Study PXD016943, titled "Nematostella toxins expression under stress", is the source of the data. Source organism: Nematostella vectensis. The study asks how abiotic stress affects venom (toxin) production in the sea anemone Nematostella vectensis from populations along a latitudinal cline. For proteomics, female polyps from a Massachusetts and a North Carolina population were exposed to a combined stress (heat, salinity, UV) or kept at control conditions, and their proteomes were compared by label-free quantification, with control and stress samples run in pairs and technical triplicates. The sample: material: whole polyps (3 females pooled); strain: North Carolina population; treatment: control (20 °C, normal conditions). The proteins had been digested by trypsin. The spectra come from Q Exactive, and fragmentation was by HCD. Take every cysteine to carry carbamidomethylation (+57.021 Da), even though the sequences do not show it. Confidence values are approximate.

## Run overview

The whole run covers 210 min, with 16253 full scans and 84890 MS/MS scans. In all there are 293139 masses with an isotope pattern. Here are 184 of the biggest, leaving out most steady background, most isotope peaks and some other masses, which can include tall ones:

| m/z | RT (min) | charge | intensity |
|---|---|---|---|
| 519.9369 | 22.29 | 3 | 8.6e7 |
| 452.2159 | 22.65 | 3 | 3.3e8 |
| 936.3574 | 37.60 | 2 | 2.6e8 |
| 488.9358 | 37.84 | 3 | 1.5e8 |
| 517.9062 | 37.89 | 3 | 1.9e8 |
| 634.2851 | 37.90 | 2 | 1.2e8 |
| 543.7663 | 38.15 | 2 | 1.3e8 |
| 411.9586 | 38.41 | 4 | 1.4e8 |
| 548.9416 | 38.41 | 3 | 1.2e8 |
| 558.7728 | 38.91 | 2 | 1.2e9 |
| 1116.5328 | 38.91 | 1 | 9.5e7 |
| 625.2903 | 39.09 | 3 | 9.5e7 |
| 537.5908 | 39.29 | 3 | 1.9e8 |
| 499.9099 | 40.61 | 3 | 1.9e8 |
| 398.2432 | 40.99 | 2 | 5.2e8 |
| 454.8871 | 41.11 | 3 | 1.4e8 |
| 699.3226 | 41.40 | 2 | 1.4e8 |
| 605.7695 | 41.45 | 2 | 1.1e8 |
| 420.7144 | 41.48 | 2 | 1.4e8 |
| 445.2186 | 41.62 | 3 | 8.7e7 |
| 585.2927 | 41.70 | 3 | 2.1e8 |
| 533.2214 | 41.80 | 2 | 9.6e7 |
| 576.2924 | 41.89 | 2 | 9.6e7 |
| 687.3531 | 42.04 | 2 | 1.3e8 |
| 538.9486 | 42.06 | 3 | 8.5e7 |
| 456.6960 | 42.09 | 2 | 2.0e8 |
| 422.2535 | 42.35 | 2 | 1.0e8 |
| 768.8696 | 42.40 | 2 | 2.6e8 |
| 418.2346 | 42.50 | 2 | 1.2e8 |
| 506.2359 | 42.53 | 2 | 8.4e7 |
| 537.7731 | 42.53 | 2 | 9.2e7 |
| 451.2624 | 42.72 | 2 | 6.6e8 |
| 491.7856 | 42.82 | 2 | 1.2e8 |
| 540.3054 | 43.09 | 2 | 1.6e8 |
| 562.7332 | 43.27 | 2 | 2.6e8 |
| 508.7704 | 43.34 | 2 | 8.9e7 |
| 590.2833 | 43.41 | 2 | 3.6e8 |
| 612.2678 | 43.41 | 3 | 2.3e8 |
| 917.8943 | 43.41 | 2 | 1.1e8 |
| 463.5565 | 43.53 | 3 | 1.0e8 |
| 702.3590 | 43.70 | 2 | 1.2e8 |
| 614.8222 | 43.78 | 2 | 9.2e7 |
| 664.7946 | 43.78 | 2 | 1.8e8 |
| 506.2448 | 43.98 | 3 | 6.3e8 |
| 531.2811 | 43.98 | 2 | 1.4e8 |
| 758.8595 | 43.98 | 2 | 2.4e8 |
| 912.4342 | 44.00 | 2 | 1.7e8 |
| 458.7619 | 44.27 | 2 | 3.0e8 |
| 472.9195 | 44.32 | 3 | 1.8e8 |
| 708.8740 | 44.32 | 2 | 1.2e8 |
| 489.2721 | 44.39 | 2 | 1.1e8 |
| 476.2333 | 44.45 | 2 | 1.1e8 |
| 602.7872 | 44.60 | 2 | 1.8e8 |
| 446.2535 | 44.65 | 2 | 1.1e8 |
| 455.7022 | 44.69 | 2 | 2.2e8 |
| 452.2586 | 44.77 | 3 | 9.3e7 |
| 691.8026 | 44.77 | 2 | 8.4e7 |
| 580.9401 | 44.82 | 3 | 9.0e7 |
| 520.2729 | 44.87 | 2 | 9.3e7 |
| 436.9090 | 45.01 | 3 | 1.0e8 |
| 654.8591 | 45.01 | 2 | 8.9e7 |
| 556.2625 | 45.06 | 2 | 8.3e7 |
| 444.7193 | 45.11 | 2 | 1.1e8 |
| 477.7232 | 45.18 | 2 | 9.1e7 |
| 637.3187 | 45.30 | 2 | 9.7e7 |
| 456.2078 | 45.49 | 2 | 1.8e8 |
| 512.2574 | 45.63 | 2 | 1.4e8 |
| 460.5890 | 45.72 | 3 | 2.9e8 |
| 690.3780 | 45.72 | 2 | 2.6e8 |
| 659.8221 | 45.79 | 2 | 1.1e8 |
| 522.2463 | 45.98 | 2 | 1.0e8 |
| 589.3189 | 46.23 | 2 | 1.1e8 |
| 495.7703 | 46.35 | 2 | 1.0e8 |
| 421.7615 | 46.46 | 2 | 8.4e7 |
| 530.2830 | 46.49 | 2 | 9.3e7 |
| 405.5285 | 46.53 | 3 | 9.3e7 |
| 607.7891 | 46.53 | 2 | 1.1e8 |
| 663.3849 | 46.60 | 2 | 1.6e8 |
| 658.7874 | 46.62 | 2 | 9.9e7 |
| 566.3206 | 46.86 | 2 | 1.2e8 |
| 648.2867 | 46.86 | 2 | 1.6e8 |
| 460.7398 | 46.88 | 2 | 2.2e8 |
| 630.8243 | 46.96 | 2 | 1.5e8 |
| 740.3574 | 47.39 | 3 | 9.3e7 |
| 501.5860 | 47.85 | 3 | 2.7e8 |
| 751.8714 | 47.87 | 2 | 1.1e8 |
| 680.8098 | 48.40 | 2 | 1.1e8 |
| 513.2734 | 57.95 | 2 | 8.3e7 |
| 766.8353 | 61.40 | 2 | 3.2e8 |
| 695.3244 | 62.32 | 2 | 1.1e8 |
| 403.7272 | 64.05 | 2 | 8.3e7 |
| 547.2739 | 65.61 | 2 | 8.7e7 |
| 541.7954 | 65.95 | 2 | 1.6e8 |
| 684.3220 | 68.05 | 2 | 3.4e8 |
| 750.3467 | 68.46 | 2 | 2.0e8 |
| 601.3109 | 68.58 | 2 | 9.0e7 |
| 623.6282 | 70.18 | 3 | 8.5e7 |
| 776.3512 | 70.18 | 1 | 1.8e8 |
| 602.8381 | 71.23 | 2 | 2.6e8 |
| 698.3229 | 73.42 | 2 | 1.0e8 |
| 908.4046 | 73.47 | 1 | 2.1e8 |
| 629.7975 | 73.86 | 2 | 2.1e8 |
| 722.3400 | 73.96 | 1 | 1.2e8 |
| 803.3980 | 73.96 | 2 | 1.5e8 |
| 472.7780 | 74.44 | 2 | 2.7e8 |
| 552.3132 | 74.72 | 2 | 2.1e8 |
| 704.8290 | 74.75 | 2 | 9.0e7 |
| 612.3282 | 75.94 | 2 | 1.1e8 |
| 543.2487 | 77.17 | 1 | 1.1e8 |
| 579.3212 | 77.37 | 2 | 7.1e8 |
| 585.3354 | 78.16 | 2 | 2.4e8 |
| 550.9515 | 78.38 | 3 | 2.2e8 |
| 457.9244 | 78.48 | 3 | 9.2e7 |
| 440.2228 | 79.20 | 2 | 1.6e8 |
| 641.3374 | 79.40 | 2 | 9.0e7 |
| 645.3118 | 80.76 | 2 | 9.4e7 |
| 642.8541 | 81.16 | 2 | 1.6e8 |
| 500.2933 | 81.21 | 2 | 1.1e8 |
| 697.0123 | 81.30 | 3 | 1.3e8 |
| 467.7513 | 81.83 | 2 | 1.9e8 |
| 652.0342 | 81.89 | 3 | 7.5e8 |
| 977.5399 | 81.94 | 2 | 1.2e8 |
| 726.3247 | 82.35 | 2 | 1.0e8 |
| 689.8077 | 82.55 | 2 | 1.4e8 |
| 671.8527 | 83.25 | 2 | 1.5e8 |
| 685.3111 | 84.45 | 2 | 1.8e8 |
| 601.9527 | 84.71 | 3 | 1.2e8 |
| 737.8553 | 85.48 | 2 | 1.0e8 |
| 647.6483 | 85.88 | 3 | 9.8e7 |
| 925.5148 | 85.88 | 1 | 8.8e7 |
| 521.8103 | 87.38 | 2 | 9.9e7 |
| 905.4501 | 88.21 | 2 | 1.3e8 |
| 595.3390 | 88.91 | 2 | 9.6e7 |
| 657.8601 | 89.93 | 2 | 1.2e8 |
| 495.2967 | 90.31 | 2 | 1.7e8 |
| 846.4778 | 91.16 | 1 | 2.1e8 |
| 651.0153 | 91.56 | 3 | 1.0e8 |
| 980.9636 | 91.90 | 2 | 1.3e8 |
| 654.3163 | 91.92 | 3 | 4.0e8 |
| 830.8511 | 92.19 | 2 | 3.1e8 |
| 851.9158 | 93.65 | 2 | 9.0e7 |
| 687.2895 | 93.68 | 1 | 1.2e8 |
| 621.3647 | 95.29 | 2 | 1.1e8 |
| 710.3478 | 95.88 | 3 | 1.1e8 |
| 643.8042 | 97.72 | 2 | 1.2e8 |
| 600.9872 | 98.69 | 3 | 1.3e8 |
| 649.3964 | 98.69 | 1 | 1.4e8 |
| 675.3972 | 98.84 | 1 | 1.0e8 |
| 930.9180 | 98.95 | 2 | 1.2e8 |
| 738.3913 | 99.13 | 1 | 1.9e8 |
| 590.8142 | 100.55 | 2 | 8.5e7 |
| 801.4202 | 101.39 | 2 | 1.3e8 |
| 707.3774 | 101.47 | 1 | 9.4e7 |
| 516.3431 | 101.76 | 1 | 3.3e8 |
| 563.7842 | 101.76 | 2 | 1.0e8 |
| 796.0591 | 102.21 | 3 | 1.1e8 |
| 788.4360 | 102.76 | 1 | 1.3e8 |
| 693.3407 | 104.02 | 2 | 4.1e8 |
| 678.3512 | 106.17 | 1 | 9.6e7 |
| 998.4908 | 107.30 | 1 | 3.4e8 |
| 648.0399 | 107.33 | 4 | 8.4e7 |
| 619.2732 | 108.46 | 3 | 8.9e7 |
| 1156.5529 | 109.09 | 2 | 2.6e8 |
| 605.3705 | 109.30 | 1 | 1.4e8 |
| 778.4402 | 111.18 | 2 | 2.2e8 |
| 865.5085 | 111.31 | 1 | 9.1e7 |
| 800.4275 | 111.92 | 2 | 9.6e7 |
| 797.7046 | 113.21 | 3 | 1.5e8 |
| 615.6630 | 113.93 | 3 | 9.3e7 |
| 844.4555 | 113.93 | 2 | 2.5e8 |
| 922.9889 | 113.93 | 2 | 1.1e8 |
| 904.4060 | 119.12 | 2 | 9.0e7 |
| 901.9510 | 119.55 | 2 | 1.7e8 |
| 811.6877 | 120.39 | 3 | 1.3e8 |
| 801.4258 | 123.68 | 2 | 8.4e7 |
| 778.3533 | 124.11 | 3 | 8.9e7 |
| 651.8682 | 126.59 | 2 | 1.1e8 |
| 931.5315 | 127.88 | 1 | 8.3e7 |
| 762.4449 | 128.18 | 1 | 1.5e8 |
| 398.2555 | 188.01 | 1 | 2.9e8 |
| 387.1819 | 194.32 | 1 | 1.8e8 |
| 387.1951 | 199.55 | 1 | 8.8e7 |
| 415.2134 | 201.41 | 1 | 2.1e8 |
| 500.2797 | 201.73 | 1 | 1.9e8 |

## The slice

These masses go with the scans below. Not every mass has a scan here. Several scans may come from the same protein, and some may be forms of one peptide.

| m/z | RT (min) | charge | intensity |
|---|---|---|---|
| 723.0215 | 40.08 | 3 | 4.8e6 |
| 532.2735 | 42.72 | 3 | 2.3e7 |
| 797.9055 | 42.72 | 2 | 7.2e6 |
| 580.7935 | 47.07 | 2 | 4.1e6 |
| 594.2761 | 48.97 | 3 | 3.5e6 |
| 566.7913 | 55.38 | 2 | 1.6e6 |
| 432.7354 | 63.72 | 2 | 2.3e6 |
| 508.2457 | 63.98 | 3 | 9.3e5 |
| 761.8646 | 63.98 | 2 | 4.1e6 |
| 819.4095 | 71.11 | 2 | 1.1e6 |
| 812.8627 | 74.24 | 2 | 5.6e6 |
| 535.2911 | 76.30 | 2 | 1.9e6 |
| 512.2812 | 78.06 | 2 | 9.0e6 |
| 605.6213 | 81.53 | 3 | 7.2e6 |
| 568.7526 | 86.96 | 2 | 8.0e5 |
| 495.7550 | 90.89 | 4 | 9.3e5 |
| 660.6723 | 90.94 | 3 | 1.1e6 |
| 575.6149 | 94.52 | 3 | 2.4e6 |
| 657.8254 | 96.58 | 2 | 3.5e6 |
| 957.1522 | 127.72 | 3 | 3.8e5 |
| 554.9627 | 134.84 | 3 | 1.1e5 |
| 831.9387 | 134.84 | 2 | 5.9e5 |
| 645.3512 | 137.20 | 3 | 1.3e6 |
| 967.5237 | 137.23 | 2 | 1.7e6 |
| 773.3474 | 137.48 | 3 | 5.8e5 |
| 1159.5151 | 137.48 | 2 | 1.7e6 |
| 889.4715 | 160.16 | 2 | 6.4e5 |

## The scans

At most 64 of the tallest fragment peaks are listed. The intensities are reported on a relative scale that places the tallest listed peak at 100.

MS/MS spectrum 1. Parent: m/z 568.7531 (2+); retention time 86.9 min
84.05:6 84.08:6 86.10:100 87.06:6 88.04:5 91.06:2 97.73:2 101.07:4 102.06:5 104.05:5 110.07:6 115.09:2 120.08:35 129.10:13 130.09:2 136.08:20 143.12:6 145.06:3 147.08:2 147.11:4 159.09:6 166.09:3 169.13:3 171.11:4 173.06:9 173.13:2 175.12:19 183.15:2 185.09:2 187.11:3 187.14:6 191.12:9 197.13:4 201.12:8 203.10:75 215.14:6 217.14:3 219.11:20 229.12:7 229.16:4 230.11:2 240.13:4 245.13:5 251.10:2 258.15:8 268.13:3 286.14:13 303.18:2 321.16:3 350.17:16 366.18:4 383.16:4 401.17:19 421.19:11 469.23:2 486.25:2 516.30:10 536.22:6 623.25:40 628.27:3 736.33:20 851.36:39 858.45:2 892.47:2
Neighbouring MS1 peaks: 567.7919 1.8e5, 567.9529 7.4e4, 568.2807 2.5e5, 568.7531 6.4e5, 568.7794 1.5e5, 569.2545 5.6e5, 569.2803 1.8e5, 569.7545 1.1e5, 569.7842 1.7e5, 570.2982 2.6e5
Proposed peptide: DGLDISDMDR, secure
Source protein: Septin-type G domain-containing protein (NEMVEDRAFT_v1g240575, A7RTI7)
Identified fragments: y(1) (175.12) | y(3) (421.19) | y(4) (536.22) | y(5) (623.25) | y(6) (736.33) | y(7) (851.36) | b(2) (173.06) | b(3) (286.14) | b(4) (401.17) | b(3)-H2O (268.13) | b(4)-H2O (383.16) | a(1) (88.04) | a(2) (145.06) | a(3) (258.15) | int. GL-CO (143.12) | int. GL (171.11) | int. IS-CO (173.13) | int. IS (201.12) | int. LD (229.12) | imm. L/I (86.10) | imm. M (104.05)

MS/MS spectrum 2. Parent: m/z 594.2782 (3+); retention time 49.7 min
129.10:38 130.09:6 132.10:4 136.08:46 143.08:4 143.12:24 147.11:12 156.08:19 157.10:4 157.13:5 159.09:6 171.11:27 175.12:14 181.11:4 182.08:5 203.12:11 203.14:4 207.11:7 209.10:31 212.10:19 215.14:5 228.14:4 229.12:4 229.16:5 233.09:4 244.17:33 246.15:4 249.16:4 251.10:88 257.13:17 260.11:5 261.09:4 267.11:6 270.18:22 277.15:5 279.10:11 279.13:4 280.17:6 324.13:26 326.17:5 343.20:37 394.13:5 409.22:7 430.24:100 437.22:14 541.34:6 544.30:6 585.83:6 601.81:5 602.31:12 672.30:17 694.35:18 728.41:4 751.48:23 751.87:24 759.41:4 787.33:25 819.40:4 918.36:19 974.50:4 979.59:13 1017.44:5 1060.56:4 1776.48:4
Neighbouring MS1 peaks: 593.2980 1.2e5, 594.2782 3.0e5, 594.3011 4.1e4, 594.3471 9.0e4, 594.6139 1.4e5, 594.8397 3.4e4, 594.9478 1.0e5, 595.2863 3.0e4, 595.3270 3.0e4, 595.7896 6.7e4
Proposed peptide: DYDGQDIDPSAVSSRR, probable
Source protein: Septin-type G domain-containing protein (NEMVEDRAFT_v1g240575, A7RTI7)
Identified fragments: y(1) (175.12) | y(8)++ (430.24) | y(9) (974.50) | y(10)++ (544.30) | y(11)++ (601.81) | y(13)++ (694.35) | y(14)++ (751.87) | b(2) (279.10) | b(3) (394.13) | b(2)-H2O (261.09) | a(2) (251.10) | int. IDP (326.17) | imm. Y (136.08)

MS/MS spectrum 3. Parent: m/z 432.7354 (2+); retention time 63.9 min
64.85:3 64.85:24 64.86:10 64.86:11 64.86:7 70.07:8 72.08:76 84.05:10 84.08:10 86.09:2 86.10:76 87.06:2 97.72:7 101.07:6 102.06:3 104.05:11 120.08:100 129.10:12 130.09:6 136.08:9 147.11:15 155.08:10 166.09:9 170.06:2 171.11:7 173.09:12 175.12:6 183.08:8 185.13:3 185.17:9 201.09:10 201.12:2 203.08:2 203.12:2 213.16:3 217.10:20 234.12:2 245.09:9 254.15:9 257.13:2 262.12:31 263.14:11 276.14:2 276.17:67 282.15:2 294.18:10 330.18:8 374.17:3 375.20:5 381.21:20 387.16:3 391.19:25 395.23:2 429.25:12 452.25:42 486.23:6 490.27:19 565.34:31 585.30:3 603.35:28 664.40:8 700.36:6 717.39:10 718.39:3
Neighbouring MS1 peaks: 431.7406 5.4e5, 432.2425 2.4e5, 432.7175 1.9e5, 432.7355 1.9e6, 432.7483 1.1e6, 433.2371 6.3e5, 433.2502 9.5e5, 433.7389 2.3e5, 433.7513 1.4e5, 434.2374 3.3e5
Proposed peptide: FNLVDTR, secure
Source protein: Septin-type G domain-containing protein (NEMVEDRAFT_v1g240575, A7RTI7)
Identified fragments: y(1) (175.12) | y(2) (276.17) | y(3) (391.19) | y(4) (490.27) | y(5) (603.35) | y(6) (717.39) | b(2) (262.12) | b(3) (375.20) | y(3)-NH3 (374.17) | b(2)-NH3 (245.09) | a(2) (234.12) | int. LV-CO (185.17) | int. LV (213.16) | imm. V (72.08) | imm. L/I (86.10) | imm. N (87.06) | imm. F (120.08)

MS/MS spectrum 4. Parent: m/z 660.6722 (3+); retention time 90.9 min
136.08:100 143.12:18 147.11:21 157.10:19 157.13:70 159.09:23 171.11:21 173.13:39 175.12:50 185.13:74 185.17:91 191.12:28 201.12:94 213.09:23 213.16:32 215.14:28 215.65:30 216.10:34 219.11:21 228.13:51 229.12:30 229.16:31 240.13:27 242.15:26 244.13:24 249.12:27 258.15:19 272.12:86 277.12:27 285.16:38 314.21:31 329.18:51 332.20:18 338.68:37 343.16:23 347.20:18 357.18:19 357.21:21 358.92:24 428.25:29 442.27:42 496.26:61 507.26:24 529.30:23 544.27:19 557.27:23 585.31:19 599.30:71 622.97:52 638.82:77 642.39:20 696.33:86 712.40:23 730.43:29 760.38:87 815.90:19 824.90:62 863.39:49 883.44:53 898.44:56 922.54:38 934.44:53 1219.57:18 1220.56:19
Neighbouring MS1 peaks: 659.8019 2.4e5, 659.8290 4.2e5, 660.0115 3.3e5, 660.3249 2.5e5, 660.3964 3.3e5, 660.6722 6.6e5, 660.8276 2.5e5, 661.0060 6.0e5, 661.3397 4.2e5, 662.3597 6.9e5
Proposed peptide: LAFEKDGLDISDMDRVR, secure
Source protein: Septin-type G domain-containing protein (NEMVEDRAFT_v1g240575, A7RTI7)
Identified fragments: y(1) (175.12) | y(3)++ (215.65) | y(5)++ (338.68) | y(8)++ (496.26) | y(11)++ (638.82) | y(12)++ (696.33) | y(13)++ (760.38) | y(14)++ (824.90) | y(15)++ (898.44) | y(15)+++ (599.30) | y(16)+++ (622.97) | b(2) (185.13) | b(3) (332.20) | y(14)-H2O++ (815.90) | a(2) (157.13)

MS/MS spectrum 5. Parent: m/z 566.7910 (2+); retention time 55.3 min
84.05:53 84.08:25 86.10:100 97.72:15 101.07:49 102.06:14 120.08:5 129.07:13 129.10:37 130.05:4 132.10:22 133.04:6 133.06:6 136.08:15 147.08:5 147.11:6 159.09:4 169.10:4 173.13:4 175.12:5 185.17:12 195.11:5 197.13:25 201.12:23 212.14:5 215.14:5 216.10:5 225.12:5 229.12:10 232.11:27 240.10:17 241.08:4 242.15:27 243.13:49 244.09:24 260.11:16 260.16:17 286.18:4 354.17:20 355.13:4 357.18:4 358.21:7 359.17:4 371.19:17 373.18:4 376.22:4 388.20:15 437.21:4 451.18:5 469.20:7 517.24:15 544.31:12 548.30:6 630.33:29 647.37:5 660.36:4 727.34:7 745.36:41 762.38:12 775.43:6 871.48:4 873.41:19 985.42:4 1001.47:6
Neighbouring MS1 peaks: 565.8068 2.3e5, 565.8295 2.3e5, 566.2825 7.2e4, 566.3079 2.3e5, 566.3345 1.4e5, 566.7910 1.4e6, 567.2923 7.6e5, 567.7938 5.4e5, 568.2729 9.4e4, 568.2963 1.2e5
Proposed peptide: KMQELDQQL, secure
Source protein: Septin-type G domain-containing protein (NEMVEDRAFT_v1g240575, A7RTI7)
Identified fragments: y(1) (132.10) | y(2) (260.16) | b(3) (388.20) | b(4) (517.24) | b(5) (630.33) | b(6) (745.36) | b(6)++ (373.18) | b(7) (873.41) | b(7)++ (437.21) | b(8) (1001.47) | y(2)-H2O (242.15) | y(2)-NH3 (243.13) | y(3)-NH3 (371.19) | b(6)-H2O (727.34) | int. LDQ (357.18) | imm. E-H2O (84.05) | imm. K-NH3 (84.08) | imm. L/I (86.10) | imm. Q (101.07) | imm. E (102.06)

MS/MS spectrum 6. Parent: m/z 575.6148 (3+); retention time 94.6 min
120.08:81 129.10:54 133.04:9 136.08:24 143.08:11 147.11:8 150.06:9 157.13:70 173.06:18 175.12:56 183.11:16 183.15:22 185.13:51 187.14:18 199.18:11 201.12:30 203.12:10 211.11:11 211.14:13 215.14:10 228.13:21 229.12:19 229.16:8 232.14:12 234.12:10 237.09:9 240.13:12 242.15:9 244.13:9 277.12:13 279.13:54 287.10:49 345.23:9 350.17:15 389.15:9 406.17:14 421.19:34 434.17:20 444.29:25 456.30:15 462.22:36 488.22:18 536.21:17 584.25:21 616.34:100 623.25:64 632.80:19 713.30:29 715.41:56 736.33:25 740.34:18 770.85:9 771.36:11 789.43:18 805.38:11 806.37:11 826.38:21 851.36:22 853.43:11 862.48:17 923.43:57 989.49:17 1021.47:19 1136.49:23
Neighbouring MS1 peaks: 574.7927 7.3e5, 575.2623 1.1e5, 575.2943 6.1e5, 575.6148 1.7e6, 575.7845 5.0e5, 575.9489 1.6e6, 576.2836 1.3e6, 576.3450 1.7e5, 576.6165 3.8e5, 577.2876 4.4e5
Relative to scan 4, this peptide measures about 255.17 Da lighter. Shared peaks include that scan's b(2) and y(1). Moved by the same mass, divided by the ion's charge: that scan's y(13)++ to 632.80 (y(11)++ here), y(15)++ to 770.85 (y(13)++ here).
Proposed peptide: LAFEKDGLDISDMDR, secure
Source protein: Septin-type G domain-containing protein (NEMVEDRAFT_v1g240575, A7RTI7)
Identified fragments: y(1) (175.12) | y(3) (421.19) | y(4) (536.21) | y(5) (623.25) | y(6) (736.33) | y(7) (851.36) | y(9) (1021.47) | y(10) (1136.49) | y(11)++ (632.80) | y(13)++ (770.85) | y(14)++ (806.37) | b(2) (185.13) | b(9) (989.49) | a(2) (157.13) | imm. F (120.08)
Likely also present: DGNFVGDVIGR/2 at m/z 574.79, with b(2) (173.06) | y(2) (232.14) | b(3) (287.10) | y(3) (345.23) | b(4) (434.17) | y(4) (444.29) | y(6) (616.34) | y(7) (715.41) | y(8) (862.48)

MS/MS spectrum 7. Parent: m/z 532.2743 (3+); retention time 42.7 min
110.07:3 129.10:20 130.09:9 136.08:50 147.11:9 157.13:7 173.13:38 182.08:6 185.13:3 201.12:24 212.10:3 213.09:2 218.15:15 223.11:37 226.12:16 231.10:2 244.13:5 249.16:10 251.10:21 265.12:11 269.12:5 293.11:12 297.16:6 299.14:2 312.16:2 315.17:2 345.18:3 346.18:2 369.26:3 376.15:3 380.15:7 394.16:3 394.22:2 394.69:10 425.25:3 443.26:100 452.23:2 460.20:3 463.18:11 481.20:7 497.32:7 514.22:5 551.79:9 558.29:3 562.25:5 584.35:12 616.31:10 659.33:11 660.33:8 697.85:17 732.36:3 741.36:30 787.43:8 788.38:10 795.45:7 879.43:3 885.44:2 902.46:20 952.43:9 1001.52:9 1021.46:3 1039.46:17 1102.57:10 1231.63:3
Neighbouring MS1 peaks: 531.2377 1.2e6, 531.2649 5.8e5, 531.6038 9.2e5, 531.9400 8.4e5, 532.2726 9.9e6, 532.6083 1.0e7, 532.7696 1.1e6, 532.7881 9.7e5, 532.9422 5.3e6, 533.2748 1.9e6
Proposed peptide: ISYETVDKTDPQAK, secure
Source protein: Septin-type G domain-containing protein (NEMVEDRAFT_v1g240575, A7RTI7)
Identified fragments: y(1) (147.11) | y(2) (218.15) | y(4) (443.26) | y(5) (558.29) | y(6) (659.33) | y(7) (787.43) | y(7)++ (394.22) | y(8) (902.46) | y(9) (1001.52) | y(10) (1102.57) | y(10)++ (551.79) | y(11) (1231.63) | y(11)++ (616.31) | y(12)++ (697.85) | y(13)++ (741.36) | b(2) (201.12) | y(1)-H2O (129.10) | y(1)-NH3 (130.09) | y(4)-H2O (425.25) | y(8)-NH3 (885.44) | y(13)-H2O++ (732.36) | b(3)-H2O (346.18) | a(2) (173.13) | int. DP (213.09) | int. SY-CO (223.11) | int. PQ (226.12) | int. ET (231.10) | int. DK (244.13) | int. SY (251.10) | int. YE-CO (265.12) | int. YE (293.11) | int. PQA (297.16) | int. DKT (345.18) | int. YET-H2O (376.15) | int. SYE (380.15) | int. YET (394.16) | int. DKTD (460.20) | int. SYET (481.20) | imm. Y (136.08)

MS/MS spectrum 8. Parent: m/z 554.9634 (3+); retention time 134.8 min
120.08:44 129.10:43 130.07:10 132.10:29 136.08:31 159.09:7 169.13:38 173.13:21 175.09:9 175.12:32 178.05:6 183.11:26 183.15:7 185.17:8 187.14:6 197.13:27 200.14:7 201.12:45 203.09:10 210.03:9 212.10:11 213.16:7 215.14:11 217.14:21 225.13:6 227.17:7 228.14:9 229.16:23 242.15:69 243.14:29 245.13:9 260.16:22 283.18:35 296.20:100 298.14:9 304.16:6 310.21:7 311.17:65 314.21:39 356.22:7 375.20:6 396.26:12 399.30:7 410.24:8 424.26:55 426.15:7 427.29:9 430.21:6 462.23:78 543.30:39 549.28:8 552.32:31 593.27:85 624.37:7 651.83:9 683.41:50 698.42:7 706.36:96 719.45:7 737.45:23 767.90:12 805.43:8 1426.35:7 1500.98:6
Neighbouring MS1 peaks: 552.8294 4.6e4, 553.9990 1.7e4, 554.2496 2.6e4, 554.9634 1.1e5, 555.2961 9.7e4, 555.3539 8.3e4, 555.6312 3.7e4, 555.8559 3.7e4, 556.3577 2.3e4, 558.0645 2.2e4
Proposed peptide: MALNIVDTVLMSAER, secure
Source protein: Septin-type G domain-containing protein (NEMVEDRAFT_v1g240575, A7RTI7)
Identified fragments: y(1) (175.12) | y(2) (304.16) | y(3) (375.20) | y(4) (462.23) | y(5) (593.27) | y(6) (706.36) | y(7) (805.43) | b(2) (203.09) | b(4) (430.21) | b(5) (543.30) | a(2) (175.09) | parent-NH3+++ (549.28) | int. TVL-H2O (296.20) | int. TVL (314.21)

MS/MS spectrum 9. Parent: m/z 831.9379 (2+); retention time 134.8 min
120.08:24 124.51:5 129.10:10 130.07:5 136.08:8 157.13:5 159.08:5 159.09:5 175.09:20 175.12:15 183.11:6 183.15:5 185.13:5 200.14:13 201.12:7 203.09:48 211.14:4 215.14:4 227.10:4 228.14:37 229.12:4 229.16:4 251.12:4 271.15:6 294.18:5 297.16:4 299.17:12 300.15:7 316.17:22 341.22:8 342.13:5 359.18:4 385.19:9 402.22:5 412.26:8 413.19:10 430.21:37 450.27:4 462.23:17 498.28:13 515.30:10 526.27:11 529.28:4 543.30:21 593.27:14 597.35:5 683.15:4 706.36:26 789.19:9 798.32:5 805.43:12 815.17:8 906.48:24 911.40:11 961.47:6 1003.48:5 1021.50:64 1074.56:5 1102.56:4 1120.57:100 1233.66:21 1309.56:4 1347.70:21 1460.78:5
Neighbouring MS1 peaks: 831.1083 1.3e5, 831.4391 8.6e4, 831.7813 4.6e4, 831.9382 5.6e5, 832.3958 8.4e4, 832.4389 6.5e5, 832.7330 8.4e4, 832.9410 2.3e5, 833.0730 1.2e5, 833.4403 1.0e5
The same neutral mass as scan 8, in a different charge state and at about the same time. Shared peaks include that scan's b(2), b(4), b(5), y(1), y(4), y(5), y(6) and y(7).
Proposed peptide: MALNIVDTVLMSAER, secure
Source protein: Septin-type G domain-containing protein (NEMVEDRAFT_v1g240575, A7RTI7)
Identified fragments: y(1) (175.12) | y(4) (462.23) | y(5) (593.27) | y(6) (706.36) | y(7) (805.43) | y(8) (906.48) | y(9) (1021.50) | y(10) (1120.57) | y(11) (1233.66) | y(12) (1347.70) | y(13) (1460.78) | b(2) (203.09) | b(3) (316.17) | b(4) (430.21) | b(5) (543.30) | y(9)-H2O (1003.48) | y(10)-H2O (1102.56) | b(4)-NH3 (413.19) | b(5)-NH3 (526.27) | a(2) (175.09) | a(4) (402.22) | a(5) (515.30) | int. AL-CO (157.13) | int. SA (159.08) | int. TV-H2O (183.11) | int. AL (185.13) | int. LN-CO (200.14) | int. TV (201.12) | int. LN (228.14) | int. ALN (299.17) | int. LNI (341.22) | int. ALNI (412.26)
Likely also present: NAVHCTDLPEDGLLEVEYFFK/3 at m/z 832.74, with y(2) (294.18) | b(7) (798.32) | b(8) (911.40) | y(7) (961.47) | y(8) (1074.56)

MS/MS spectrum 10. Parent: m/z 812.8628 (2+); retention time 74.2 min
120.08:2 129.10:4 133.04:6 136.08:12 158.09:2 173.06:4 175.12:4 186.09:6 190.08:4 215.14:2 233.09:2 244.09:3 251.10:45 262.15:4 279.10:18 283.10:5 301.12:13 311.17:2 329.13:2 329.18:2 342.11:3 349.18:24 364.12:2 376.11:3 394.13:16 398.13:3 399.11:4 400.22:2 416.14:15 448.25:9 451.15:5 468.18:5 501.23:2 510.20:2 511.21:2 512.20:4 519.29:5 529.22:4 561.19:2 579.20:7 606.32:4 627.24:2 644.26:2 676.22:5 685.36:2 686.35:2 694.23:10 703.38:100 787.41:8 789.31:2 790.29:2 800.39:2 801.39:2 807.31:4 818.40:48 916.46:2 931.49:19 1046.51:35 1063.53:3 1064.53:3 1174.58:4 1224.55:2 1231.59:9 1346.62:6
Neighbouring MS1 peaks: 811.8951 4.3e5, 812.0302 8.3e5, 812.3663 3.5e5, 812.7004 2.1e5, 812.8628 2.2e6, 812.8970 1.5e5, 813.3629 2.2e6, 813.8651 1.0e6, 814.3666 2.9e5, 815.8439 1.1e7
Compared with scan 2, this peptide measures about 156.10 Da lighter. The peaks in common include that scan's b(2), b(3) and y(1). Moved by the same mass: that scan's y(9) to 818.40 (y(8) here).
Proposed peptide: DYDGQDIDPSAVSSR, secure
Source protein: Septin-type G domain-containing protein (NEMVEDRAFT_v1g240575, A7RTI7)
Identified fragments: y(1) (175.12) | y(2) (262.15) | y(3) (349.18) | y(4) (448.25) | y(5) (519.29) | y(6) (606.32) | y(7) (703.38) | y(8) (818.40) | y(9) (931.49) | y(10) (1046.51) | y(11) (1174.58) | y(12) (1231.59) | y(13) (1346.62) | b(2) (279.10) | b(3) (394.13) | b(4) (451.15) | b(5) (579.20) | b(6) (694.23) | b(7) (807.31) | y(1)-NH3 (158.09) | y(7)-H2O (685.36) | y(7)-NH3 (686.35) | y(8)-H2O (800.39) | b(3)-H2O (376.11) | b(5)-H2O (561.19) | b(6)-H2O (676.22) | b(7)-H2O (789.31) | b(7)-NH3 (790.29) | a(2) (251.10) | int. DG (173.06) | int. GQ (186.09) | int. QD (244.09) | int. DGQ (301.12) | int. DGQD (416.14) | imm. Y (136.08)

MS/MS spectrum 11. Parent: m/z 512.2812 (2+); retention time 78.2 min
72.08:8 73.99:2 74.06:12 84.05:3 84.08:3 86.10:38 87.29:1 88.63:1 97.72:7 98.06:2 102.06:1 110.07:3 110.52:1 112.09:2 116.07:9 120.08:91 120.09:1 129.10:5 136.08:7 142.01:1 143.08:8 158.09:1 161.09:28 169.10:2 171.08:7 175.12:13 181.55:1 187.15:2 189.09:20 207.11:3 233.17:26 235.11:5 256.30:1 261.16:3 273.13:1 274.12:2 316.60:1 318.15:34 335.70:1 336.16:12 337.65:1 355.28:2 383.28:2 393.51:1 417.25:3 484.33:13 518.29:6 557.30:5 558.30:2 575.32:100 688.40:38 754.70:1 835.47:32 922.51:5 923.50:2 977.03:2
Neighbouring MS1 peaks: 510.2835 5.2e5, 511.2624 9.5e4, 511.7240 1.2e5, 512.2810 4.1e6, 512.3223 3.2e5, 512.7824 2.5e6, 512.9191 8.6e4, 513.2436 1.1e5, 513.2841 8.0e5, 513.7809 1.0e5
Proposed peptide: TSFIGTLER, secure
Source protein: Septin-type G domain-containing protein (NEMVEDRAFT_v1g240575, A7RTI7)
Identified fragments: y(1) (175.12) | y(3) (417.25) | y(4) (518.29) | y(5) (575.32) | y(6) (688.40) | y(7) (835.47) | y(8) (922.51) | b(2) (189.09) | b(3) (336.16) | y(1)-NH3 (158.09) | y(5)-H2O (557.30) | y(6)-H2O++ (335.70) | b(2)-H2O (171.08) | b(3)-H2O (318.15) | a(1) (74.06) | a(2) (161.09) | int. SF-CO (207.11) | int. FI-CO (233.17) | int. SF (235.11) | int. FI (261.16) | imm. E-H2O (84.05) | imm. L/I (86.10) | imm. E (102.06) | imm. R-NH3 (112.09) | imm. F (120.08)

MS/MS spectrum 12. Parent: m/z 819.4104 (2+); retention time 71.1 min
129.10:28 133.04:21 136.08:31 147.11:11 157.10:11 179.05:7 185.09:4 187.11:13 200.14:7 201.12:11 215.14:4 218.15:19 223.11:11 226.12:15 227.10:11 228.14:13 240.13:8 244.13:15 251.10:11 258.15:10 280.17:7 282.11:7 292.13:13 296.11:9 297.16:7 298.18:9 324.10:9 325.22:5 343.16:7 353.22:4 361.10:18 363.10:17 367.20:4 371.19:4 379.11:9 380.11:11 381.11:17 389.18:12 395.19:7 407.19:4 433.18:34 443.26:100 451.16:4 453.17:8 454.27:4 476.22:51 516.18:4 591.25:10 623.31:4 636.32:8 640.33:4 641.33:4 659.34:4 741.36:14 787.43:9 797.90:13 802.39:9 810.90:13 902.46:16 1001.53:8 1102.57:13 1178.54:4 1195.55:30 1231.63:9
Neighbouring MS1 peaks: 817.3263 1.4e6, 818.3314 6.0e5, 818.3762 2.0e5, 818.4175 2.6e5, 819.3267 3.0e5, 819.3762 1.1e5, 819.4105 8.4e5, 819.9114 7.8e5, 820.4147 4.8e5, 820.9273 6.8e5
Compared with scan 7, the neutral mass is about 43.01 Da heavier. Recurring here: scan 7's y(4), y(6), y(7), y(8), y(9), y(10), y(11) and y(13)++. Shifted by that mass: that scan's b(2) to 244.13.
Proposed peptide: (carb)-ISYETVDKTDPQAK, probable
Source protein: Septin-type G domain-containing protein (NEMVEDRAFT_v1g240575, A7RTI7)
Identified fragments: y(1) (147.11) | y(2) (218.15) | y(4) (443.26) | y(6) (659.34) | y(7) (787.43) | y(8) (902.46) | y(9) (1001.53) | y(10) (1102.57) | y(11) (1231.63) | y(13)++ (741.36) | b(1) (157.10) | b(2) (244.13) | b(3) (407.19) | b(10) (1195.55) | y(2)-H2O (200.14) | y(2)-NH3 (201.12) | y(6)-H2O (641.33) | b(2)-H2O (226.12) | b(3)-H2O (389.18) | a(1) (129.10) | parent-NH3++ (810.90) | int. SY-CO (223.11) | int. SY (251.10) | int. PQA (297.16) | imm. Y (136.08)

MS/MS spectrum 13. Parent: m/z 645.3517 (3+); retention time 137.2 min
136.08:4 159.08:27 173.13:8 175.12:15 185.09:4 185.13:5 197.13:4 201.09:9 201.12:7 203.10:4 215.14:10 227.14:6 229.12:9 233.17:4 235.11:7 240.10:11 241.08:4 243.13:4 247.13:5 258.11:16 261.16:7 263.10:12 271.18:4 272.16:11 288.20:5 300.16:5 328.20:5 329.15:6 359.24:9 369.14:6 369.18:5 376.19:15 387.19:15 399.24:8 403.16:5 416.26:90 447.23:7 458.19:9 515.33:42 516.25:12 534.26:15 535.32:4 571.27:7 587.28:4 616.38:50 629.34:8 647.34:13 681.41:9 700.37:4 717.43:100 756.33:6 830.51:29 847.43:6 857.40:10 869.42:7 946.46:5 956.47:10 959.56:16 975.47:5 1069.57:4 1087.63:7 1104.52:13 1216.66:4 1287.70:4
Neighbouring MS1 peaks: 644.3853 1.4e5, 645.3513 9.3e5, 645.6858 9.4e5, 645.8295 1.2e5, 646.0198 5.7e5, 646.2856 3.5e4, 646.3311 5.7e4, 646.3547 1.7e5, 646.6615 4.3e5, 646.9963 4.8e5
Proposed peptide: SALDFLAEQEITTVGALR, secure
Source protein: Septin-type G domain-containing protein (NEMVEDRAFT_v1g240575, A7RTI7)
Identified fragments: y(1) (175.12) | y(2) (288.20) | y(3) (359.24) | y(4) (416.26) | y(5) (515.33) | y(6) (616.38) | y(7) (717.43) | y(8) (830.51) | y(9) (959.56) | y(10) (1087.63) | y(11) (1216.66) | y(12) (1287.70) | b(2) (159.08) | b(3) (272.16) | b(4) (387.19) | b(5) (534.26) | b(6) (647.34) | b(8) (847.43) | b(9) (975.47) | b(10) (1104.52) | y(2)-NH3 (271.18) | y(4)-NH3 (399.24) | b(4)-H2O (369.18) | b(5)-H2O (516.25) | b(6)-H2O (629.34) | b(7)-H2O (700.37) | int. TV-CO (173.13) | int. TT-H2O (185.09) | int. AL (185.13) | int. IT-H2O (197.13) | int. AE (201.09) | int. TV (201.12) | int. TT (203.10) | int. IT (215.14) | int. LD (229.12) | int. FL-CO (233.17) | int. DF-CO (235.11) | int. EQ-H2O (240.10) | int. EI (243.13) | int. EQ (258.11) | int. FL (261.16) | int. DF (263.10) | int. ALD (300.16) | int. AEQ (329.15) | int. LDF (376.19) | int. ALDF (447.23) | int. AEQE (458.19)

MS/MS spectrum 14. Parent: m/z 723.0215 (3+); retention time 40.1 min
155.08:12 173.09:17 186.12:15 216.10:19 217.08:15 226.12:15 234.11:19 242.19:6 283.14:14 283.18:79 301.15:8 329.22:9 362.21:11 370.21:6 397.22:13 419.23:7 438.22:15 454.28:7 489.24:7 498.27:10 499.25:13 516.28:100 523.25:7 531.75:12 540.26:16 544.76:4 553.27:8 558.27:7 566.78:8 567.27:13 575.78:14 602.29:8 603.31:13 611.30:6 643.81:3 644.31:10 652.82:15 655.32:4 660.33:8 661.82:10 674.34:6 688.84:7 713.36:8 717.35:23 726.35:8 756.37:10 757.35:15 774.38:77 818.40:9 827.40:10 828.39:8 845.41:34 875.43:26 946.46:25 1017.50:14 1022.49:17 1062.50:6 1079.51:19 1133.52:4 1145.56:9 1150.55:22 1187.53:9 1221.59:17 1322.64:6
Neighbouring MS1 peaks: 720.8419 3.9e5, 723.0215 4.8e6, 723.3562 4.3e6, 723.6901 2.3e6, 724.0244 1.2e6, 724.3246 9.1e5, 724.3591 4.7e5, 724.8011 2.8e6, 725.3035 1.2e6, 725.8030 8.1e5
Proposed peptide: unidentified

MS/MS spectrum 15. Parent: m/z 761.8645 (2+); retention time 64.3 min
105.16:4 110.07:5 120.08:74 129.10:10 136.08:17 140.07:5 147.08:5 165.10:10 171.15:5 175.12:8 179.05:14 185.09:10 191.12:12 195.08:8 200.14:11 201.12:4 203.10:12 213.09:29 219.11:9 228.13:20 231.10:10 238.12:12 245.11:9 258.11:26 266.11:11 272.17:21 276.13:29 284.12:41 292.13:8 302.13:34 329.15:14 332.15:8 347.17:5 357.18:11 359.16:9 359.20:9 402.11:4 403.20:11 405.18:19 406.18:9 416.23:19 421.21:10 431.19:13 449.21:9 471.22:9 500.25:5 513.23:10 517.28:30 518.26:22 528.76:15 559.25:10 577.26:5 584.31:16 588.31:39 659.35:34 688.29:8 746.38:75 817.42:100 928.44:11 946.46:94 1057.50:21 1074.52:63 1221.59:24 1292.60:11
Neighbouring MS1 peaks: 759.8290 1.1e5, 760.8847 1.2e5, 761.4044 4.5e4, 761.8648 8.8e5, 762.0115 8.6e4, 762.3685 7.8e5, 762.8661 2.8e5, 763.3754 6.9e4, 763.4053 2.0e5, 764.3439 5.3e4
Proposed peptide: ETAFQEASAATGSPR, secure
Source protein: Septin-type G domain-containing protein (NEMVEDRAFT_v1g240575, A7RTI7)
Identified fragments: y(1) (175.12) | y(2) (272.17) | y(3) (359.20) | y(4) (416.23) | y(5) (517.28) | y(6) (588.31) | y(7) (659.35) | y(8) (746.38) | y(9) (817.42) | y(10) (946.46) | y(11) (1074.52) | y(12) (1221.59) | b(2) (231.10) | b(3) (302.13) | b(4) (449.21) | b(5) (577.26) | y(5)-NH3 (500.25) | y(10)-H2O (928.44) | y(11)-NH3 (1057.50) | b(2)-H2O (213.09) | b(3)-H2O (284.12) | b(4)-H2O (431.19) | b(5)-H2O (559.25) | b(6)-H2O (688.29) | a(2) (203.10) | a(4) (421.21) | int. SP (185.09) | int. AF-CO (191.12) | int. AF (219.11) | int. QE (258.11) | int. FQ (276.13) | int. QEA (329.15) | int. AFQ (347.17) | int. EASA (359.16) | int. FQE (405.18) | imm. F (120.08)

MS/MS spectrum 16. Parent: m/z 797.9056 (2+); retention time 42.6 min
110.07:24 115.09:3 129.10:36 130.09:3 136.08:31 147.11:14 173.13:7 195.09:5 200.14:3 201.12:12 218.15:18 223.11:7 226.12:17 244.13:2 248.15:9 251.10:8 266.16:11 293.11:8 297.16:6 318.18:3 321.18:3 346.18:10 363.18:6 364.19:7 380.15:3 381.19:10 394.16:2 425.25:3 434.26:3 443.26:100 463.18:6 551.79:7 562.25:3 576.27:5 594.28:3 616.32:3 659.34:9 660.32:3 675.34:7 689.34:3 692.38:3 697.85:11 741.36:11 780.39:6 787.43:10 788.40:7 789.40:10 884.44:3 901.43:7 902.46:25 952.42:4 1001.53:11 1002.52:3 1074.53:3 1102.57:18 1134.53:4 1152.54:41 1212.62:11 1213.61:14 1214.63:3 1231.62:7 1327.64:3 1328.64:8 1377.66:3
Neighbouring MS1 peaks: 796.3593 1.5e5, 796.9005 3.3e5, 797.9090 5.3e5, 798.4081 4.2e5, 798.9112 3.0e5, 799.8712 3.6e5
The same neutral mass as scan 7, in a different charge state and at about the same time. The peaks in common include scan 7's y(8), y(9), y(10), y(10)++, y(11), y(11)++, y(12)++ and y(13)++.
Proposed peptide: ISYETVDKTDPQAK, secure
Source protein: Septin-type G domain-containing protein (NEMVEDRAFT_v1g240575, A7RTI7)
Identified fragments: y(1) (147.11) | y(2) (218.15) | y(4) (443.26) | y(6) (659.34) | y(7) (787.43) | y(8) (902.46) | y(9) (1001.53) | y(10) (1102.57) | y(10)++ (551.79) | y(11) (1231.62) | y(11)++ (616.32) | y(12)++ (697.85) | y(13)++ (741.36) | b(2) (201.12) | b(3) (364.19) | b(5) (594.28) | b(10) (1152.54) | b(12) (1377.66) | y(1)-H2O (129.10) | y(1)-NH3 (130.09) | y(2)-H2O (200.14) | y(4)-H2O (425.25) | y(8)-H2O (884.44) | y(11)-H2O (1213.61) | b(3)-H2O (346.18) | b(5)-H2O (576.27) | b(6)-H2O (675.34) | b(10)-H2O (1134.53) | a(2) (173.13) | parent-NH3++ (789.40) | int. SY-CO (223.11) | int. PQ (226.12) | int. DK (244.13) | int. SY (251.10) | int. YE (293.11) | int. PQA (297.16) | int. SYE (380.15) | int. YET (394.16) | imm. Y (136.08)
Likely also present: HKDPLTPEDIEGNK/2 at m/z 796.90, with b(2) (266.16) | y(3) (318.18) | b(3) (381.19) | b(6) (692.38) | y(8) (901.43) | y(11) (1212.62) | y(12) (1327.64)

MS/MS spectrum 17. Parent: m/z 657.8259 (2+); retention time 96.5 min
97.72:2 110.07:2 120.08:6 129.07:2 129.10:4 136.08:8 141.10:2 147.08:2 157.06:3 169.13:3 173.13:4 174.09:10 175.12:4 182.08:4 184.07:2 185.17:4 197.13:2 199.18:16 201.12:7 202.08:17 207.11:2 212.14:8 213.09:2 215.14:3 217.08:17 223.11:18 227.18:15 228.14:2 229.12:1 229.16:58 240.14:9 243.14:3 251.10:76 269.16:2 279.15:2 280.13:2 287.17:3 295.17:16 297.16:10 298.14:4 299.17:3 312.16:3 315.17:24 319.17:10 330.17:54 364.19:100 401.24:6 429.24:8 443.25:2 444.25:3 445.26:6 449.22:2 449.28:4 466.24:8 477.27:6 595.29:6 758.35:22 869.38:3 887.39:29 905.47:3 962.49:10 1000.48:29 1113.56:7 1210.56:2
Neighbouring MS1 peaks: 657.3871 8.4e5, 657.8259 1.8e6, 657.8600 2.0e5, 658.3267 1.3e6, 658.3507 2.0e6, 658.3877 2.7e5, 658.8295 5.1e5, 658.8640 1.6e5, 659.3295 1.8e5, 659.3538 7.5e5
Proposed peptide: NSLLEYEFGSR, secure
Source protein: Septin-type G domain-containing protein (NEMVEDRAFT_v1g240575, A7RTI7)
Identified fragments: y(1) (175.12) | y(4) (466.24) | y(5) (595.29) | y(6) (758.35) | y(7) (887.39) | y(8) (1000.48) | y(9) (1113.56) | b(2) (202.08) | b(3) (315.17) | y(4)-NH3 (449.22) | y(7)-H2O (869.38) | b(2)-H2O (184.07) | b(3)-H2O (297.16) | b(3)-NH3 (298.14) | a(2) (174.09) | a(3) (287.17) | int. SLLE (443.25) | imm. F (120.08) | imm. Y (136.08)

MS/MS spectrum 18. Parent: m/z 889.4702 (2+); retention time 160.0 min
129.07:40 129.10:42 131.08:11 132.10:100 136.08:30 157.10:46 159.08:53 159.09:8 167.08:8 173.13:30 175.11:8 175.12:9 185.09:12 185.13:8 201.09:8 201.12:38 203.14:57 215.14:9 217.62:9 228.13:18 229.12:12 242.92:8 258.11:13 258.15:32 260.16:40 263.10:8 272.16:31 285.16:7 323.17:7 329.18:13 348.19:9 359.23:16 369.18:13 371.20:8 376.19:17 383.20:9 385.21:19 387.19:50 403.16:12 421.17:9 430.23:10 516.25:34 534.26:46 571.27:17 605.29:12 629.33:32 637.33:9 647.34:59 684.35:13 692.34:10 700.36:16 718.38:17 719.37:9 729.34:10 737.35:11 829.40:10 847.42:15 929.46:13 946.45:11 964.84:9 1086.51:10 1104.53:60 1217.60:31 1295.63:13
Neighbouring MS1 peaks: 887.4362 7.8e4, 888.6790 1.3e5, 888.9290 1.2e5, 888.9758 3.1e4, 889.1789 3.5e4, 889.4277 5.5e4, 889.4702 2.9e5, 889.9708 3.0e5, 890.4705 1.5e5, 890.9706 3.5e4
Compared with scan 13, the neutral mass is about 156.11 Da lighter. Shared peaks include scan 13's b(2), b(3), b(4), b(5), b(6), b(8) and b(10). Moved by the same mass: scan 13's y(3) to 203.14 (y(2) here), y(4) to 260.16 (y(3) here), y(5) to 359.23 (y(4) here).
Proposed peptide: SALDFLAEQEITTVGAL, secure
Source protein: Septin-type G domain-containing protein (NEMVEDRAFT_v1g240575, A7RTI7)
Identified fragments: y(1) (132.10) | y(2) (203.14) | y(3) (260.16) | y(4) (359.23) | b(2) (159.08) | b(3) (272.16) | b(4) (387.19) | b(5) (534.26) | b(6) (647.34) | b(7) (718.38) | b(8) (847.42) | b(10) (1104.53) | b(11) (1217.60) | y(2)-H2O (185.13) | b(4)-H2O (369.18) | b(5)-H2O (516.25) | b(6)-H2O (629.33) | b(7)-H2O (700.36) | b(10)-H2O (1086.51) | a(2) (131.08) | int. GA (129.07) | int. VG-CO (129.10) | int. VG (157.10) | int. TV-CO (173.13) | int. AE (201.09) | int. TV (201.12) | int. IT (215.14) | int. VGA (228.13) | int. LD (229.12) | int. EQ (258.11) | int. TVG (258.15) | int. DF (263.10) | int. TVGA (329.18) | int. LDF (376.19)

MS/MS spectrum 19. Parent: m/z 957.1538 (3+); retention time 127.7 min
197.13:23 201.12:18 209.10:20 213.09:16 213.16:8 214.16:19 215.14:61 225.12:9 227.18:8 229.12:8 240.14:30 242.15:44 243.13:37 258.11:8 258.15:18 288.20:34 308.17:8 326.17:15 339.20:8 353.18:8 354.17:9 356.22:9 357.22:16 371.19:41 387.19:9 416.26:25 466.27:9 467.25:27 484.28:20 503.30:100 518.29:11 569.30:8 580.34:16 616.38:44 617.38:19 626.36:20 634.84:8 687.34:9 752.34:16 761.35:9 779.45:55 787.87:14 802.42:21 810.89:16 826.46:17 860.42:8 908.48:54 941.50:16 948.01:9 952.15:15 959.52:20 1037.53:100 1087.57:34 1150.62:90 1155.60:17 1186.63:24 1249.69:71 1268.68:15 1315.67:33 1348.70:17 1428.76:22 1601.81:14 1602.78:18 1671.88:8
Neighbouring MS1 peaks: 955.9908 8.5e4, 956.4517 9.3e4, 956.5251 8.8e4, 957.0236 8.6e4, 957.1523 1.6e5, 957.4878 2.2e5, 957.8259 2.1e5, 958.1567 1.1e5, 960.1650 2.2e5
Proposed peptide: EKQTAFEQGAGSEGTVVLEEYLSQLR, probable
Source protein: Septin-type G domain-containing protein (NEMVEDRAFT_v1g240575, A7RTI7)
Identified fragments: y(2) (288.20) | y(3) (416.26) | y(4) (503.30) | y(5) (616.38) | y(6) (779.45) | y(7) (908.48) | y(8) (1037.53) | y(9) (1150.62) | y(10) (1249.69) | b(2) (258.15) | b(6)++ (353.18) | b(15)++ (761.35) | b(16)++ (810.89) | b(17)++ (860.42) | b(2)-H2O (240.14) | b(15)-H2O++ (752.34) | int. TV (201.12) | int. VL (213.16) | int. QL-CO (214.16) | int. LE-CO (215.14) | int. LE-H2O (225.12) | int. QL (242.15) | int. LE (243.13) | int. EQ (258.11) | int. GTVV (357.22) | int. EGTV (387.19)

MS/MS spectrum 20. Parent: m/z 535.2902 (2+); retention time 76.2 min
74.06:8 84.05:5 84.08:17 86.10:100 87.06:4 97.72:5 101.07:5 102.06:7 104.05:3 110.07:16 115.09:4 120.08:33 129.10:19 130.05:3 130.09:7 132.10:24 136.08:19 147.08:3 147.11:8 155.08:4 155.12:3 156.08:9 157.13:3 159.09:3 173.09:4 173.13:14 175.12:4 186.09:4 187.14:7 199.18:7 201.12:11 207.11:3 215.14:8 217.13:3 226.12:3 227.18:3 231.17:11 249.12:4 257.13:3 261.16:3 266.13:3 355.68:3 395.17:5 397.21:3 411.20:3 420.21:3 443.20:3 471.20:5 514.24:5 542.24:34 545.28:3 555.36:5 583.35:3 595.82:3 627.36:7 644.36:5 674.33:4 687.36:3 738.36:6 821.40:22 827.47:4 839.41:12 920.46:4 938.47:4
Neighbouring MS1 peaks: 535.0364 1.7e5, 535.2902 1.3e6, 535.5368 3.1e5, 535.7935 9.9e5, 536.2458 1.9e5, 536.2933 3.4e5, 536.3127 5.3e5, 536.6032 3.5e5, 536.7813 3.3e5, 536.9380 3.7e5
Proposed peptide: FEGHAPVTVI, secure
Source protein: Septin-type G domain-containing protein (NEMVEDRAFT_v1g240575, A7RTI7)
Identified fragments: y(1) (132.10) | y(2) (231.17) | b(4) (471.20) | b(5) (542.24) | b(7) (738.36) | b(8) (839.41) | b(8)++ (420.21) | b(9) (938.47) | b(8)-H2O (821.40) | b(8)-H2O++ (411.20) | b(9)-H2O (920.46) | a(2) (249.12) | a(4) (443.20) | a(5) (514.24) | int. VT-CO (173.13) | int. VT (201.12) | int. GHA (266.13) | int. EGHA (395.17) | imm. T (74.06) | imm. E-H2O (84.05) | imm. L/I (86.10) | imm. E (102.06) | imm. H (110.07) | imm. F (120.08)

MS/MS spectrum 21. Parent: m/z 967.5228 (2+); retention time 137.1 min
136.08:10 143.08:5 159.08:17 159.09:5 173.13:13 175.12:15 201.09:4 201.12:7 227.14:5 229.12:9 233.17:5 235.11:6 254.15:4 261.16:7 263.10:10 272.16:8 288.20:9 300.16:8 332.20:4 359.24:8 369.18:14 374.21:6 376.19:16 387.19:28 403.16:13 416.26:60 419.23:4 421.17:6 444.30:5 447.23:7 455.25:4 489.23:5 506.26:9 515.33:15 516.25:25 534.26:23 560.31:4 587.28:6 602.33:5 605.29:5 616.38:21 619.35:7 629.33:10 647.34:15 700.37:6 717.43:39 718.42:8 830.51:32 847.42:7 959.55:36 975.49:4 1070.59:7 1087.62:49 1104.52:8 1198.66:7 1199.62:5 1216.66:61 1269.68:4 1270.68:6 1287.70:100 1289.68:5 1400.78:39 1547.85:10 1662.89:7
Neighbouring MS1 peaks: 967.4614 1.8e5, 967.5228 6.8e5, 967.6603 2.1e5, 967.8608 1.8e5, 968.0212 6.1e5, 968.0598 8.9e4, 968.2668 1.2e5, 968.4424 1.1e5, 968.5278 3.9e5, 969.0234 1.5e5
Same neutral mass as scan 13, at another charge and at about the same time. Shared peaks include scan 13's y(5), y(6), y(7), y(8), y(9), y(10), y(11) and y(12).
Proposed peptide: SALDFLAEQEITTVGALR, secure
Source protein: Septin-type G domain-containing protein (NEMVEDRAFT_v1g240575, A7RTI7)
Identified fragments: y(1) (175.12) | y(2) (288.20) | y(3) (359.24) | y(4) (416.26) | y(5) (515.33) | y(6) (616.38) | y(7) (717.43) | y(8) (830.51) | y(9) (959.55) | y(10) (1087.62) | y(11) (1216.66) | y(12) (1287.70) | y(13) (1400.78) | y(14) (1547.85) | y(15) (1662.89) | b(2) (159.08) | b(3) (272.16) | b(4) (387.19) | b(5) (534.26) | b(6) (647.34) | b(8) (847.42) | b(9) (975.49) | b(10) (1104.52) | y(10)-NH3 (1070.59) | y(11)-H2O (1198.66) | y(12)-H2O (1269.68) | y(12)-NH3 (1270.68) | b(3)-H2O (254.15) | b(4)-H2O (369.18) | b(5)-H2O (516.25) | b(6)-H2O (629.33) | b(7)-H2O (700.37) | a(5) (506.26) | a(6) (619.35) | int. TV-CO (173.13) | int. AE (201.09) | int. TV (201.12) | int. LD (229.12) | int. FL-CO (233.17) | int. DF-CO (235.11) | int. FL (261.16) | int. DF (263.10) | int. ALD (300.16) | int. FLA (332.20) | int. LDF (376.19) | int. ALDF (447.23)

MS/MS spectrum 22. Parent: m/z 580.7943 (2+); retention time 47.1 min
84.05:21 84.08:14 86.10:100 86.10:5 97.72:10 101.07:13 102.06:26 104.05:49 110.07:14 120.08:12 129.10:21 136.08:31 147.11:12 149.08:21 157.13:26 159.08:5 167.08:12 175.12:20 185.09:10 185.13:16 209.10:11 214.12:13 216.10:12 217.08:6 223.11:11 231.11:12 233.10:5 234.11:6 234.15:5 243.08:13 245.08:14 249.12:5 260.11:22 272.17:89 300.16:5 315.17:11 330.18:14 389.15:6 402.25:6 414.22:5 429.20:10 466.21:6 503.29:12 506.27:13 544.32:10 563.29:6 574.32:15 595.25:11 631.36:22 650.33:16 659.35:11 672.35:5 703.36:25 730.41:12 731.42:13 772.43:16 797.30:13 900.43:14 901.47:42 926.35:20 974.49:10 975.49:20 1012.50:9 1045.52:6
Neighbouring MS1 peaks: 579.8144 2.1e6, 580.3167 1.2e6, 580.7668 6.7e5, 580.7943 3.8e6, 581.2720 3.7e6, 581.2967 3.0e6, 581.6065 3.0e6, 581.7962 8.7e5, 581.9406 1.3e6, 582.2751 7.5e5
Proposed peptide: MQELDQQLR, secure
Source protein: Septin-type G domain-containing protein (NEMVEDRAFT_v1g240575, A7RTI7)
Identified fragments: y(1) (175.12) | y(4) (544.32) | y(5) (659.35) | y(6) (772.43) | y(7) (901.47) | b(2) (260.11) | b(3) (389.15) | y(8)-NH3 (1012.50) | y(8)-H2O++ (506.27) | b(2)-NH3 (243.08) | imm. E-H2O (84.05) | imm. L/I (86.10) | imm. Q (101.07) | imm. E (102.06) | imm. M (104.05)

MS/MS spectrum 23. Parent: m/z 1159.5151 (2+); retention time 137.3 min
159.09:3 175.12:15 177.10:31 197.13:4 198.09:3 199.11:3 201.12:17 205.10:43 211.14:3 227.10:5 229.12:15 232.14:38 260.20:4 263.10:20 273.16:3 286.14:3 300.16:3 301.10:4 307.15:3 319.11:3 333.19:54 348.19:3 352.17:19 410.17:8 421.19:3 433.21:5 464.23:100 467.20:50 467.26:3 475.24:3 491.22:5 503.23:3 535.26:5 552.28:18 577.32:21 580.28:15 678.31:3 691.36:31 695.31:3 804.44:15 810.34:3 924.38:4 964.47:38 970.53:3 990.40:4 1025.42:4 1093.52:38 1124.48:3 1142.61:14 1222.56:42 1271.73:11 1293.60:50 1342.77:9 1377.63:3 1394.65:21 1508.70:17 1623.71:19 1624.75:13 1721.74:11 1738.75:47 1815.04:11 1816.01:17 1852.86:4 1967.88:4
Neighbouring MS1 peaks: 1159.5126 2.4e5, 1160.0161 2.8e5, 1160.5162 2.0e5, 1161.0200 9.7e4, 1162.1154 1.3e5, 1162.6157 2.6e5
Proposed peptide: GFFDIDDNTAEECLNIMTGR, secure
Source protein: Septin-type G domain-containing protein (NEMVEDRAFT_v1g240575, A7RTI7)
Identified fragments: y(1) (175.12) | y(2) (232.14) | y(3) (333.19) | y(4) (464.23) | y(5) (577.32) | y(6) (691.36) | y(7) (804.44) | y(8) (964.47) | y(9) (1093.52) | y(10) (1222.56) | y(11) (1293.60) | y(12) (1394.65) | y(13) (1508.70) | y(14) (1623.71) | y(15) (1738.75) | b(2) (205.10) | b(3) (352.17) | b(4) (467.20) | b(5) (580.28) | b(6) (695.31) | b(7) (810.34) | b(8) (924.38) | b(9) (1025.42) | y(12)-NH3 (1377.63) | y(15)-NH3 (1721.74) | a(2) (177.10) | a(5) (552.28) | int. DI-CO (201.12) | int. DI (229.12) | int. FD (263.10) | int. FFD (410.17) | int. FDID (491.22)

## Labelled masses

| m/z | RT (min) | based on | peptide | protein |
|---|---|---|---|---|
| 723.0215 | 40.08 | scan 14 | unknown | - |
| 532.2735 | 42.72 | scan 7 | ISYETVDKTDPQAK | Septin-type G domain-containing protein (A7RTI7) |
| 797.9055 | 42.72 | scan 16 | ISYETVDKTDPQAK | Septin-type G domain-containing protein (A7RTI7) |
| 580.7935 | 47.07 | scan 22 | MQELDQQLR | Septin-type G domain-containing protein (A7RTI7) |
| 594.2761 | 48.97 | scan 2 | DYDGQDIDPSAVSSRR | Septin-type G domain-containing protein (A7RTI7) |
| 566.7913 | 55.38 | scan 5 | KMQELDQQL | Septin-type G domain-containing protein (A7RTI7) |
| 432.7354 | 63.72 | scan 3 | FNLVDTR | Septin-type G domain-containing protein (A7RTI7) |
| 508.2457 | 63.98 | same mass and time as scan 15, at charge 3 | ETAFQEASAATGSPR | Septin-type G domain-containing protein (A7RTI7) |
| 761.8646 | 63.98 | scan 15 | ETAFQEASAATGSPR | Septin-type G domain-containing protein (A7RTI7) |
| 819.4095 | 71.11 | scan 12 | (carb)-ISYETVDKTDPQAK | Septin-type G domain-containing protein (A7RTI7) |
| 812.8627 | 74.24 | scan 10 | DYDGQDIDPSAVSSR | Septin-type G domain-containing protein (A7RTI7) |
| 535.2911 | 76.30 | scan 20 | FEGHAPVTVI | Septin-type G domain-containing protein (A7RTI7) |
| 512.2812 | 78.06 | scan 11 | TSFIGTLER | Septin-type G domain-containing protein (A7RTI7) |
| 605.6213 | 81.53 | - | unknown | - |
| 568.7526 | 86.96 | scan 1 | DGLDISDMDR | Septin-type G domain-containing protein (A7RTI7) |
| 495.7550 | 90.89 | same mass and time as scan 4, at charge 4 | LAFEKDGLDISDMDRVR | Septin-type G domain-containing protein (A7RTI7) |
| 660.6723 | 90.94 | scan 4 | LAFEKDGLDISDMDRVR | Septin-type G domain-containing protein (A7RTI7) |
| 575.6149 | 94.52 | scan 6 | LAFEKDGLDISDMDR | Septin-type G domain-containing protein (A7RTI7) |
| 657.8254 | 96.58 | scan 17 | NSLLEYEFGSR | Septin-type G domain-containing protein (A7RTI7) |
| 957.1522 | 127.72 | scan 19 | EKQTAFEQGAGSEGTVVLEEYLSQLR | Septin-type G domain-containing protein (A7RTI7) |
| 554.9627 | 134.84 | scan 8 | MALNIVDTVLMSAER | Septin-type G domain-containing protein (A7RTI7) |
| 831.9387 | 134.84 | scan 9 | MALNIVDTVLMSAER | Septin-type G domain-containing protein (A7RTI7) |
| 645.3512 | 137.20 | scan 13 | SALDFLAEQEITTVGALR | Septin-type G domain-containing protein (A7RTI7) |
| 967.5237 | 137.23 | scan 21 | SALDFLAEQEITTVGALR | Septin-type G domain-containing protein (A7RTI7) |
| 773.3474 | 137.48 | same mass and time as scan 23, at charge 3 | GFFDIDDNTAEECLNIMTGR | Septin-type G domain-containing protein (A7RTI7) |
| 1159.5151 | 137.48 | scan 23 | GFFDIDDNTAEECLNIMTGR | Septin-type G domain-containing protein (A7RTI7) |
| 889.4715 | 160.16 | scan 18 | SALDFLAEQEITTVGAL | Septin-type G domain-containing protein (A7RTI7) |

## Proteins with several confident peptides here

- Scans 1, 2, 3, 4, 5, 6, 7, 8, 9, 10, 11, 12, 13, 15, 16, 17, 18, 19, 20, 21, 22 and 23: 18 peptides of Septin-type G domain-containing protein (NEMVEDRAFT_v1g240575, A7RTI7). These scans cover residues 8-21, 35-44, 101-111, 115-131, 143-151, 157-209, 219-234, 275-284, 297-311, 335-349 and 394-411 of its 439 residues.